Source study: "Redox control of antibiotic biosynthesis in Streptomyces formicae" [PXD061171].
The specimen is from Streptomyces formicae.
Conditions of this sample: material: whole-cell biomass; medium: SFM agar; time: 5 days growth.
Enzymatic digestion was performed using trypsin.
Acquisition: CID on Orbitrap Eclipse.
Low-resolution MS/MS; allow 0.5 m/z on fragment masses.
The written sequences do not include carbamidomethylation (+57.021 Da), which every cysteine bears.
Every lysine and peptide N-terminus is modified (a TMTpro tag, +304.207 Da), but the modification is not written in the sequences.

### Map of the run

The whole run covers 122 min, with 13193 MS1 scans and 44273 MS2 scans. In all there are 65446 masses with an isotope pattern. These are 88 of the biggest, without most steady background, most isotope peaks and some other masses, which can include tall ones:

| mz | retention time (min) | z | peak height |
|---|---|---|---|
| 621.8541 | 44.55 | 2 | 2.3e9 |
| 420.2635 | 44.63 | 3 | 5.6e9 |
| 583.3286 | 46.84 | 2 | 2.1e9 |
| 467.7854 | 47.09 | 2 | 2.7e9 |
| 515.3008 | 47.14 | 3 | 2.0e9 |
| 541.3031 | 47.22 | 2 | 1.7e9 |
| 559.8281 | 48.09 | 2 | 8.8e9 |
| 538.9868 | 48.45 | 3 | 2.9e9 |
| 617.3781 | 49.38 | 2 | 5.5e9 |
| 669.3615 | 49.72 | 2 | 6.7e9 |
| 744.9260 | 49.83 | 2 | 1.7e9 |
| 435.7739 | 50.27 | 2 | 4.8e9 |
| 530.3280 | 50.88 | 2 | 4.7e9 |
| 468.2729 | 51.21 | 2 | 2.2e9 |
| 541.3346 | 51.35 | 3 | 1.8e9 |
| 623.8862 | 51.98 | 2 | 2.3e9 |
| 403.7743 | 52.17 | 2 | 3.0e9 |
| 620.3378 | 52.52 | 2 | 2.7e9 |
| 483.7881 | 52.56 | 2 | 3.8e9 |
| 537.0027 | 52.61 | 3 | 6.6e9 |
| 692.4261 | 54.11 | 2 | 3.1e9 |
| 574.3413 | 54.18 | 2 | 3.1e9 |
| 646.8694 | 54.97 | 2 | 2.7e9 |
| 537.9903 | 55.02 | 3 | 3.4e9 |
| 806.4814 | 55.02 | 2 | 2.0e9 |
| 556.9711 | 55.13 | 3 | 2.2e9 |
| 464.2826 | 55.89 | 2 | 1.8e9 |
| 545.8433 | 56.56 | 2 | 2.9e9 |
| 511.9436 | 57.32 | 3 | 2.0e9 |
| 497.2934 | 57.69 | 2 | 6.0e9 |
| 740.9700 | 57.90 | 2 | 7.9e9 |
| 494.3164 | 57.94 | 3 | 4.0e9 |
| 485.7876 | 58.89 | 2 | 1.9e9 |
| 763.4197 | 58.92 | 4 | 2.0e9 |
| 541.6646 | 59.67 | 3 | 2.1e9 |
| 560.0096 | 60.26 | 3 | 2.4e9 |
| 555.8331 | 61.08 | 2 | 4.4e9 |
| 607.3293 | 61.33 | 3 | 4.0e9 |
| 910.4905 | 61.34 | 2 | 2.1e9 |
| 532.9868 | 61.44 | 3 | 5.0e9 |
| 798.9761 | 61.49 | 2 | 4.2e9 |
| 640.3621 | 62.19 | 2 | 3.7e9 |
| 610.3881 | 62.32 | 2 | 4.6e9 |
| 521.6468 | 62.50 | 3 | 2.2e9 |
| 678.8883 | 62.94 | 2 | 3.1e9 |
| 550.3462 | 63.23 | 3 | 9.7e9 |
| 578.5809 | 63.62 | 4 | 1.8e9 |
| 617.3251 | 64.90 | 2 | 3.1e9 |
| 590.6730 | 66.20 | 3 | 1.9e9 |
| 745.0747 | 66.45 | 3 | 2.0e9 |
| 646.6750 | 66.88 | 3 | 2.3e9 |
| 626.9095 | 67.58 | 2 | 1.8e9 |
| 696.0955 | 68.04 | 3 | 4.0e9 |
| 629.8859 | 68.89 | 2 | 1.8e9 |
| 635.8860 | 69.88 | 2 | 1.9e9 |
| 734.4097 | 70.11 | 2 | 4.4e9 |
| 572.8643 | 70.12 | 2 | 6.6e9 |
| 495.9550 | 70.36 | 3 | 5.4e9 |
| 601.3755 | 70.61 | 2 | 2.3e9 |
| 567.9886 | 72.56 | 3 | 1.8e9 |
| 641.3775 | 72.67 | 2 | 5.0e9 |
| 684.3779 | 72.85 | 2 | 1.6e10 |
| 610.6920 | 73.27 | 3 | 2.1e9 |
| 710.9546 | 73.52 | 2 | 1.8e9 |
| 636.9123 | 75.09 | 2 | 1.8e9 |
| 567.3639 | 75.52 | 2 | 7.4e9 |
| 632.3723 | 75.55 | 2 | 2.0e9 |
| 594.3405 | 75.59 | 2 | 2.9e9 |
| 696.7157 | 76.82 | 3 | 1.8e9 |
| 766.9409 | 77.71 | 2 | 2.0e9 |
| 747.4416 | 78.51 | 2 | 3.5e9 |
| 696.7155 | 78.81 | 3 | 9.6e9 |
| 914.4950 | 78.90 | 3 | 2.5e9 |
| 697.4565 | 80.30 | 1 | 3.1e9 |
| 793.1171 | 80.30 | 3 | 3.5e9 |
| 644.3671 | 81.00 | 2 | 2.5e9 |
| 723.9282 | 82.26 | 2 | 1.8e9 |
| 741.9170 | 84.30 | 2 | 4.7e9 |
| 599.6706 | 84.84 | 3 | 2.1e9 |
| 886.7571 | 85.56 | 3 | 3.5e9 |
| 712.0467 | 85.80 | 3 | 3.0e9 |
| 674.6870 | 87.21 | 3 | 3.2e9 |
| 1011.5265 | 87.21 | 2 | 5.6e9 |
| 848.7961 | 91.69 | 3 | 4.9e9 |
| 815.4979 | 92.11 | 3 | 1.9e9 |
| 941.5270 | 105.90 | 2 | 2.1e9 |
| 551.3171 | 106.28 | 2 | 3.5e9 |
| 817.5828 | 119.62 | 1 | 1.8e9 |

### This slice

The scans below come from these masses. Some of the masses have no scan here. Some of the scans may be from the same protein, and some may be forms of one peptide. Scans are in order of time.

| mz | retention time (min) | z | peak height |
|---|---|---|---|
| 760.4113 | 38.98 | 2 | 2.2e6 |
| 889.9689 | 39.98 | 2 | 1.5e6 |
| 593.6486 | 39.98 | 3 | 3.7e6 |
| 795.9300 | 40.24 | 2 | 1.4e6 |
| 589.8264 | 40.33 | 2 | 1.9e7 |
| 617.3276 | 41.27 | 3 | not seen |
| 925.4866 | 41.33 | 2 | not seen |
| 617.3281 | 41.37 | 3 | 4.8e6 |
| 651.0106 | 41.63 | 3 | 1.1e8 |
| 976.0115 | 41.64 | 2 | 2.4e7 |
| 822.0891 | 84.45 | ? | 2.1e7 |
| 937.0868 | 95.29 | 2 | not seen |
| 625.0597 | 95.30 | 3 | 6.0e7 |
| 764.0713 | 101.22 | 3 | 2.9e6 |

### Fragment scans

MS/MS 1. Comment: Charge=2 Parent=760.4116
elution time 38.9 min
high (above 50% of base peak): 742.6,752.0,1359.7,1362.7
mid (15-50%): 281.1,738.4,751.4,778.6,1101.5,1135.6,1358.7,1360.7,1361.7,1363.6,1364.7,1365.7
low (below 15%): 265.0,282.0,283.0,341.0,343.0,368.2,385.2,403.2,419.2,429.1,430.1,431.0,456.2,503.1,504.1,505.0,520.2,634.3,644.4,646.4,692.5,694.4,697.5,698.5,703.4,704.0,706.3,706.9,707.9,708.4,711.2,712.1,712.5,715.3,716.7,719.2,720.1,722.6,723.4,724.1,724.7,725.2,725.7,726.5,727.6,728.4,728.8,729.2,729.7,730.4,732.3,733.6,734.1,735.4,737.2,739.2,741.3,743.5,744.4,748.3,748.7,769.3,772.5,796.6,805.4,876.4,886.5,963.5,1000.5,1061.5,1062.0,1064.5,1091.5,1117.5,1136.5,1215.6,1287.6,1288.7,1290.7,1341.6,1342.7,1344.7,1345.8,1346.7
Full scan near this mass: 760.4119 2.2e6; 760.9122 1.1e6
Putative peptide: NTNNGASTAPLR (confidence 0.99)
Protein: DNA-directed RNA polymerase subunit beta (rpoB, A0A291QE99)
Fragment matches: 385.2 = y3 | 456.2 = y4 | 644.4 = y6 | 715.3 = y7 | 772.5 = y8 | 886.5 = y9 | 1000.5 = y10 | 1101.5 = y11 | 419.2 = b1 | 520.2 = b2 | 634.3 = b3 | 748.3 = b4 | 805.4 = b5 | 876.4 = b6 | 963.5 = b7 | 1064.5 = b8 | 1135.6 = b9 | 1345.8 = b11 | 368.2 = y3-NH3 | 1117.5 = b9-H2O | 1215.6 = b10-NH3 | 751.4 = parent-H2O++ | 1136.5 = b9 M+1 | 1346.7 = b11 M+1

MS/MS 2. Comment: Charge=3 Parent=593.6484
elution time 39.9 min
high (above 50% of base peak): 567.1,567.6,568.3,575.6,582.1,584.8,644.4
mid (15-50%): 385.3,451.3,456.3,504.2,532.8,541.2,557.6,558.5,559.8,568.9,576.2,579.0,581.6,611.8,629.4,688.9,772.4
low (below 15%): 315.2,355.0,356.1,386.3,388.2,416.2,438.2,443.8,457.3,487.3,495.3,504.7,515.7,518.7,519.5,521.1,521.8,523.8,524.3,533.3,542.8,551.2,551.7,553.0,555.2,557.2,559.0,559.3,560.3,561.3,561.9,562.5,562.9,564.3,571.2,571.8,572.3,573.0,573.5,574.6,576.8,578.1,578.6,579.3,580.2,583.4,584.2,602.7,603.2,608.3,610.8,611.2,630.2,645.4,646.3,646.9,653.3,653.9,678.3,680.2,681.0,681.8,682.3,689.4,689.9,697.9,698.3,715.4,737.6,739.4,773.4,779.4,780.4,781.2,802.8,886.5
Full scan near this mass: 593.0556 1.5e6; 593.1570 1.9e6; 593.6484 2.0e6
Against scan 1, this peptide measures about 259.11 Da heavier. The peaks in common include scan 1's y3, y4, y6, y7, y8 and y9. Moved by the same mass: that scan's b1 to 678.3 (b4 here), b2 to 779.4 (b5 here).
Putative peptide: STANTNNGASTAPLR (confidence 0.90)
Protein: DNA-directed RNA polymerase subunit beta (rpoB, A0A291QE99)
Fragment matches: 385.3 = y3 | 456.3 = y4 | 644.4 = y6 | 715.4 = y7 | 772.4 = y8 | 886.5 = y9 | 443.8 = y9++ | 551.2 = y11++ | 564.3 = b3 | 678.3 = b4 | 779.4 = b5 | 504.2 = b7++ | 532.8 = b8++ | 611.8 = b10++ | 697.9 = b12++ | 495.3 = b7-H2O++ | 653.3 = b11-H2O++ | 688.9 = b12-H2O++ | 386.3 = y3 M+1 | 457.3 = y4 M+1 | 645.4 = y6 M+1 | 773.4 = y8 M+1

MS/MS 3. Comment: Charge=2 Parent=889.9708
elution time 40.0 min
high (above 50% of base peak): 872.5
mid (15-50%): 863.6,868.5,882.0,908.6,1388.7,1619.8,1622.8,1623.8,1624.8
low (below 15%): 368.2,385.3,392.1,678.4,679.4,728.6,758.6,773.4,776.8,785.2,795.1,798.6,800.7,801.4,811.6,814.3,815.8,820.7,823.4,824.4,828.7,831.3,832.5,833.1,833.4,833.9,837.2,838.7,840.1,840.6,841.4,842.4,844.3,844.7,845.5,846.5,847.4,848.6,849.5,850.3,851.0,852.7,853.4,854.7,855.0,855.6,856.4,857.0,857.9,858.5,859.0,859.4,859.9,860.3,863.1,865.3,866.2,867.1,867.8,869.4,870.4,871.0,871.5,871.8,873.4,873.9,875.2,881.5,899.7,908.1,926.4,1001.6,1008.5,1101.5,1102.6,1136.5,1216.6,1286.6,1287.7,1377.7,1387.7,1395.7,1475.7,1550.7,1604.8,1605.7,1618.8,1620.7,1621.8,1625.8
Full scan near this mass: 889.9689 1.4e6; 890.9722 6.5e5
Putative peptide: STANTNNGASTAPLR (confidence 0.20); EPFVEPSAESRAR (confidence 0.15); none of these (confidence 0.65)
More than one peptide fits the precursor and some of the fragments.
Protein: DNA-directed RNA polymerase subunit beta (rpoB, A0A291QE99), if the peptide is right
Fragment matches, taking the likeliest candidate: 385.3 = y3 | 1101.5 = y11 | 1286.6 = y13 | 1387.7 = y14 | 678.4 = b4 | 1604.8 = b14 | 868.5 = y9-H2O | 1377.7 = b12-NH3 | 869.4 = y9-H2O M+1 | 1102.6 = y11 M+1 | 1605.7 = b14 M+1

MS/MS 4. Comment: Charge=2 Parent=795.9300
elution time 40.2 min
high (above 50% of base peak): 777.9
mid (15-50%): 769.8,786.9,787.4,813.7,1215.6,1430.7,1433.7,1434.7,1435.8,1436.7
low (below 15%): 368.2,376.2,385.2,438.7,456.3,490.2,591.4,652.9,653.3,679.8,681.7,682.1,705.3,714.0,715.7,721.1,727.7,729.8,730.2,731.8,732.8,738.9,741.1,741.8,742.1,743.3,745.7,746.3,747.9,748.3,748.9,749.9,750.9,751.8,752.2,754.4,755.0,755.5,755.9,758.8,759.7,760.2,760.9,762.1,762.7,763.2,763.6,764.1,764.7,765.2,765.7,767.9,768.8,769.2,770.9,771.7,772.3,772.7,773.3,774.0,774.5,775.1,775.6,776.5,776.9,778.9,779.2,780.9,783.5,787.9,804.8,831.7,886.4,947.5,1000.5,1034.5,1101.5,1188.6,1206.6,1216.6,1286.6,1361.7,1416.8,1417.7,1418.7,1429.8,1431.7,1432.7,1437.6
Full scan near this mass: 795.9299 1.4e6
Relative to scan 1, this peptide measures about 71.04 Da heavier. Recurring here: scan 1's y3, y4, y9, y10 and y11. Shifted by that mass: scan 1's b1 to 490.2 (b2 here), b2 to 591.4 (b3 here), b3 to 705.3 (b4 here), b6 to 947.5 (b7 here), b7 to 1034.5 (b8 here).
Putative peptide: ANTNNGASTAPLR (confidence 0.90)
Protein: DNA-directed RNA polymerase subunit beta (rpoB, A0A291QE99)
Fragment matches: 385.2 = y3 | 456.3 = y4 | 886.4 = y9 | 1000.5 = y10 | 1101.5 = y11 | 1215.6 = y12 | 376.2 = b1 | 490.2 = b2 | 591.4 = b3 | 705.3 = b4 | 947.5 = b7 | 1034.5 = b8 | 1206.6 = b10 | 1416.8 = b12 | 368.2 = y3-NH3 | 754.4 = y8-H2O | 1188.6 = b10-H2O | 1286.6 = b11-NH3 | 787.4 = parent-H2O++ | 1216.6 = y12 M+1 | 1417.7 = b12 M+1

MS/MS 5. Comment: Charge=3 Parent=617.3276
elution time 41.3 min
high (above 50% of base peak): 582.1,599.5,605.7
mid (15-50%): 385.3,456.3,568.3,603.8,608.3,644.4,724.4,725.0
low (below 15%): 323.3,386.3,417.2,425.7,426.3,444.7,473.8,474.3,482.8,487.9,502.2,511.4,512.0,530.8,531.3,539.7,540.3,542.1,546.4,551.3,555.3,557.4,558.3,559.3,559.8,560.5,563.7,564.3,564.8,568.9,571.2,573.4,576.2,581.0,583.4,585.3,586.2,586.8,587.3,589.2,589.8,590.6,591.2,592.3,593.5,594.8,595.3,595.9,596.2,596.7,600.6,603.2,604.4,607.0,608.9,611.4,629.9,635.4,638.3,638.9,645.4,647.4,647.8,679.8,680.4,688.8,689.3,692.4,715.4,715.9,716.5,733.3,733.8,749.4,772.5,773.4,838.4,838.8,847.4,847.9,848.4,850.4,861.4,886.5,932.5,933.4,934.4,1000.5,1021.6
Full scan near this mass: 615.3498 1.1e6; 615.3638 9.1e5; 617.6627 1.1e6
Relative to scan 2, this peptide measures about 71.04 Da heavier. The peaks in common include scan 2's y3, y4, y6, y7, y8 and y9. Shifted by that mass, divided by the ion's charge: scan 2's b3 to 635.4 (b4 here), b4 to 749.4 (b5 here), b5 to 850.4 (b6 here), b7++ to 539.7 (b8++ here), b8++ to 568.3 (b9++ here).
Putative peptide: ASTANTNNGASTAPLR (confidence 0.99)
Protein: DNA-directed RNA polymerase subunit beta (rpoB, A0A291QE99)
Fragment matches: 385.3 = y3 | 456.3 = y4 | 557.4 = y5 | 644.4 = y6 | 715.4 = y7 | 772.5 = y8 | 886.5 = y9 | 1000.5 = y10 | 608.3 = y12++ | 564.3 = b3 | 635.4 = b4 | 749.4 = b5 | 850.4 = b6 | 539.7 = b8++ | 568.3 = b9++ | 603.8 = b10++ | 599.5 = y12-H2O++ | 546.4 = b3-H2O | 594.8 = b10-H2O++ | 688.8 = b12-H2O++ | 724.4 = b13-H2O++ | 386.3 = y3 M+1 | 558.3 = y5 M+1 | 645.4 = y6 M+1 | 773.4 = y8 M+1

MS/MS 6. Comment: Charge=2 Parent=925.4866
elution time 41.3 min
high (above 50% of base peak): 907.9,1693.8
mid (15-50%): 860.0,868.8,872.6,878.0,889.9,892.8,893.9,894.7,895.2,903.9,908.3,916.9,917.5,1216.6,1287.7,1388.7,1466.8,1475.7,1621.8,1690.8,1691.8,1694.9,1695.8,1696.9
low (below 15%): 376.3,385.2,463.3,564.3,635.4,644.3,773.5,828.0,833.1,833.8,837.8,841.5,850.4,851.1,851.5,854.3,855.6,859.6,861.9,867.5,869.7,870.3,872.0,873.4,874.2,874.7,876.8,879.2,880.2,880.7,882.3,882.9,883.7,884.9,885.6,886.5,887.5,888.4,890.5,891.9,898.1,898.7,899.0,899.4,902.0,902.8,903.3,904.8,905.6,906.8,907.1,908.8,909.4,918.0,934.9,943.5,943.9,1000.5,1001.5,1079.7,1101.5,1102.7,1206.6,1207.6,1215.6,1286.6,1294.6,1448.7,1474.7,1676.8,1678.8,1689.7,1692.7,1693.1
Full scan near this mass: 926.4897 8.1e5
The same neutral mass as scan 5, at another charge and at about the same time. The peaks in common include that scan's b3, b4, b6, y3, y6, y9 and y10.
Putative peptide: ASTANTNNGASTAPLR (confidence 0.90)
Protein: DNA-directed RNA polymerase subunit beta (rpoB, A0A291QE99)
Fragment matches: 385.2 = y3 | 644.3 = y6 | 886.5 = y9 | 1000.5 = y10 | 1101.5 = y11 | 1215.6 = y12 | 1286.6 = y13 | 1474.7 = y15 | 376.3 = b1 | 463.3 = b2 | 564.3 = b3 | 635.4 = b4 | 850.4 = b6 | 1206.6 = b10 | 1448.7 = b13-NH3 | 917.5 = parent-NH3++ | 1001.5 = y10 M+1

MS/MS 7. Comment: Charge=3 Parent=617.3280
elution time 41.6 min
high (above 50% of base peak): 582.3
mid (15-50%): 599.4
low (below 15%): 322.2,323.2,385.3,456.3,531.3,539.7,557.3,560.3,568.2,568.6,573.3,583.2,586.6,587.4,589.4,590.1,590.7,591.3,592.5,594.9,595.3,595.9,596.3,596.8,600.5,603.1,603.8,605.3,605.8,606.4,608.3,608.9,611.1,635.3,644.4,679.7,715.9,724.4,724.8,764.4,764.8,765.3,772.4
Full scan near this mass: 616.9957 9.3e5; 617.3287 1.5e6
Same precursor as scan 5 and at about the same time. The peaks in common include that scan's b10++, y3, y6 and y12++.
Putative peptide: ASTANTNNGASTAPLR (confidence 0.90)
Protein: DNA-directed RNA polymerase subunit beta (rpoB, A0A291QE99)
Fragment matches: 385.3 = y3 | 644.4 = y6 | 608.3 = y12++ | 603.8 = b10++ | 599.4 = y12-H2O++ | 724.4 = b13-H2O++

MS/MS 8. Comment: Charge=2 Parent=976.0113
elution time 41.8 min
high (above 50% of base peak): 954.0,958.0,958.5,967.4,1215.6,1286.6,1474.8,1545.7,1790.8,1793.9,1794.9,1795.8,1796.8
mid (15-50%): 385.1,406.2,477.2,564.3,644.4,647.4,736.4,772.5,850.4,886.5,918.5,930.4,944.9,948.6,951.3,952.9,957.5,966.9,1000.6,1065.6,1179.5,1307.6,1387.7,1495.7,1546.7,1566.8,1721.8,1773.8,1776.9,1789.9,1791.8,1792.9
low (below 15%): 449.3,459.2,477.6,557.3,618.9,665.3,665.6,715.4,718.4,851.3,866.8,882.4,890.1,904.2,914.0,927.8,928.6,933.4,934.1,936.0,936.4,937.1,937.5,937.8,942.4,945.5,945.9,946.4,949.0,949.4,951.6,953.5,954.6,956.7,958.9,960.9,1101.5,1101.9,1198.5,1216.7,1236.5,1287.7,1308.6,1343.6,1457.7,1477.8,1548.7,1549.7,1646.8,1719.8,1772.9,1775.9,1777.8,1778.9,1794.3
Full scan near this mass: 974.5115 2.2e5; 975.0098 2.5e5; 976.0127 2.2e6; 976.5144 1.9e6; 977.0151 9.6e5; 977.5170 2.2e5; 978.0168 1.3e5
Relative to scan 5, the neutral mass is about 101.05 Da heavier. The peaks in common include that scan's y3, y5, y6, y7, y8, y9 and y10. Moved by the same mass: that scan's b3 to 665.3 (b4 here), b4 to 736.4 (b5 here), b5 to 850.4 (b6 here), b6 to 951.6 (b7 here).
Putative peptide: TASTANTNNGASTAPLR (confidence 0.99)
Protein: DNA-directed RNA polymerase subunit beta (rpoB, A0A291QE99)
Fragment matches: 385.1 = y3 | 557.3 = y5 | 644.4 = y6 | 715.4 = y7 | 772.5 = y8 | 886.5 = y9 | 1000.6 = y10 | 1101.5 = y11 | 1215.6 = y12 | 1286.6 = y13 | 1387.7 = y14 | 1474.8 = y15 | 1545.7 = y16 | 406.2 = b1 | 477.2 = b2 | 564.3 = b3 | 665.3 = b4 | 736.4 = b5 | 850.4 = b6 | 951.6 = b7 | 1065.6 = b8 | 1179.5 = b9 | 1236.5 = b10 | 1307.6 = b11 | 1495.7 = b13 | 1566.8 = b14 | 1776.9 = b16 | 1198.5 = y12-NH3 | 1457.7 = y15-NH3 | 459.2 = b2-H2O | 647.4 = b4-H2O | 718.4 = b5-H2O | 1477.8 = b13-H2O | 1548.7 = b14-H2O | 1549.7 = b14-NH3 | 1646.8 = b15-NH3 | 449.3 = a2 | 967.4 = parent-H2O++ | 851.3 = b6 M+1 | 1216.7 = y12 M+1 | 1287.7 = y13 M+1 | 1308.6 = b11 M+1 | 1546.7 = y16 M+1 | 1777.8 = b16 M+1

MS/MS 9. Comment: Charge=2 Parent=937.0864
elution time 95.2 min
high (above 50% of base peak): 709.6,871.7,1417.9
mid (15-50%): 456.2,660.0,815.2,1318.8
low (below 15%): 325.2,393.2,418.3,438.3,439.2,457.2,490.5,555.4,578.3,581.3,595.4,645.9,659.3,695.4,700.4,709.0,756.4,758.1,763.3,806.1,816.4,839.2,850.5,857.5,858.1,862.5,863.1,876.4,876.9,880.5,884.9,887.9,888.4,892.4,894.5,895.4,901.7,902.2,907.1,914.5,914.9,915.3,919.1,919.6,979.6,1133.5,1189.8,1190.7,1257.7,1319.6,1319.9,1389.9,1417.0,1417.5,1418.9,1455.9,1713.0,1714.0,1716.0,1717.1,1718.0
Putative peptide: IKEPLEVPNLL (confidence 0.99)
Protein: DNA-directed RNA polymerase subunit beta (rpoB, A0A291QE99)
Fragment matches: 456.2 = y4 | 555.4 = y5 | 894.5 = y8 | 1455.9 = y10 | 418.3 = b1 | 850.5 = b2 | 979.6 = b3 | 1189.8 = b5 | 595.4 = b5++ | 1318.8 = b6 | 660.0 = b6++ | 1417.9 = b7 | 709.6 = b7++ | 758.1 = b8++ | 815.2 = b9++ | 871.7 = b10++ | 457.2 = y4 M+1 | 895.4 = y8 M+1 | 1190.7 = b5 M+1 | 1418.9 = b7 M+1

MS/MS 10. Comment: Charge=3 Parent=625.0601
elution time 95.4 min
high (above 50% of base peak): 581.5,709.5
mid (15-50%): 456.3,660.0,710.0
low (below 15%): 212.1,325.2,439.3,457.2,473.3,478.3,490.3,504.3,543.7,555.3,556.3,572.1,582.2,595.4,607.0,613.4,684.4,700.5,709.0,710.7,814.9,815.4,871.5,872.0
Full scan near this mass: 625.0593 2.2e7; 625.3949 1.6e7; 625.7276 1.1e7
Same neutral mass as scan 9, in a different charge state and at about the same time. Recurring here: that scan's b5++, b6++, b7++, b9++, b10++, y4 and y5.
Putative peptide: IKEPLEVPNLL (confidence 0.99)
Protein: DNA-directed RNA polymerase subunit beta (rpoB, A0A291QE99)
Fragment matches: 456.3 = y4 | 555.3 = y5 | 684.4 = y6 | 490.3 = b3++ | 595.4 = b5++ | 660.0 = b6++ | 709.5 = b7++ | 814.9 = b9++ | 871.5 = b10++ | 439.3 = y4-NH3 | 457.2 = y4 M+1 | 556.3 = y5 M+1

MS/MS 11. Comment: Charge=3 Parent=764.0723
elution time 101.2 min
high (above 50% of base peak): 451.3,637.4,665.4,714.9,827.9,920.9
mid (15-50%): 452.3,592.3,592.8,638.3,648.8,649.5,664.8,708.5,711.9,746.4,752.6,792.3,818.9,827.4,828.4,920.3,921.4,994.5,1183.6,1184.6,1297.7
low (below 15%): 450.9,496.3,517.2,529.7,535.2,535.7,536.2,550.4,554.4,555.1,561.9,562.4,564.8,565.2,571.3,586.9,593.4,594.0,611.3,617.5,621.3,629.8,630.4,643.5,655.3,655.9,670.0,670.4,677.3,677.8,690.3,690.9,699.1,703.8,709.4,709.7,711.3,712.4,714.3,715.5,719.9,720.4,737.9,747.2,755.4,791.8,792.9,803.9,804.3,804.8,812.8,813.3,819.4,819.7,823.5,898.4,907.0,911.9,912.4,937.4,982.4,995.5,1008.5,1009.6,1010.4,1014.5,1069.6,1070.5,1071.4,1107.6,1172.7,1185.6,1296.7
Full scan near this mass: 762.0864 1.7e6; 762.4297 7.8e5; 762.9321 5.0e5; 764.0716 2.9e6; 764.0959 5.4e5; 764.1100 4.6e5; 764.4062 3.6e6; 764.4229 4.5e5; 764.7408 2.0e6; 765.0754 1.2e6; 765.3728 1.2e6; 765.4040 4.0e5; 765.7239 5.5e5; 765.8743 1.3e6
Putative peptide: TESFDWLLGNDAWK (confidence 0.99)
Protein: DNA-directed RNA polymerase subunit beta (rpoB, A0A291QE99)
Fragment matches: 451.3 = y1 | 637.4 = y2 | 708.5 = y3 | 823.5 = y4 | 937.4 = y5 | 994.5 = y6 | 1107.6 = y7 | 554.4 = y7++ | 703.8 = y9++ | 535.2 = b2 | 1070.5 = b6 | 1183.6 = b7 | 592.8 = b7++ | 1296.7 = b8 | 648.8 = b8++ | 677.8 = b9++ | 792.3 = b11++ | 827.9 = b12++ | 920.9 = b13++ | 452.3 = y1 M+1 | 638.3 = y2 M+1 | 709.4 = y3 M+1 | 995.5 = y6 M+1

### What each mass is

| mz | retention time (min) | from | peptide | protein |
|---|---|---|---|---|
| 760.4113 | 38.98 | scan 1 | NTNNGASTAPLR | rpoB |
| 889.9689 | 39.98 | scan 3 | STANTNNGASTAPLR (only a guess) | rpoB, if the peptide is right |
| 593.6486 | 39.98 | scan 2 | STANTNNGASTAPLR | rpoB |
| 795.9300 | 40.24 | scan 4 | ANTNNGASTAPLR | rpoB |
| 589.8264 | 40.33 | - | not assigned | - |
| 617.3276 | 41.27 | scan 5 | ASTANTNNGASTAPLR | rpoB |
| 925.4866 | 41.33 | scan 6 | ASTANTNNGASTAPLR | rpoB |
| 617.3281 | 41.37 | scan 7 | ASTANTNNGASTAPLR | rpoB |
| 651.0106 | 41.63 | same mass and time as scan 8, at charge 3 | TASTANTNNGASTAPLR | rpoB |
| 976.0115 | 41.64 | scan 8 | TASTANTNNGASTAPLR | rpoB |
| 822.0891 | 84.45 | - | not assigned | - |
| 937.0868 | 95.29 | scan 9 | IKEPLEVPNLL | rpoB |
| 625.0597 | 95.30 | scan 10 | IKEPLEVPNLL | rpoB |
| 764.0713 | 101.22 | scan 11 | TESFDWLLGNDAWK | rpoB |

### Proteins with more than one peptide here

- Scans 1, 2, 4, 5, 6, 7, 8, 9, 10 and 11: 7 peptides of DNA-directed RNA polymerase subunit beta (rpoB, A0A291QE99). These scans cover residues 6-22, 28-38 and 42-55 of its 1161 residues. Scan 3 may belong here too.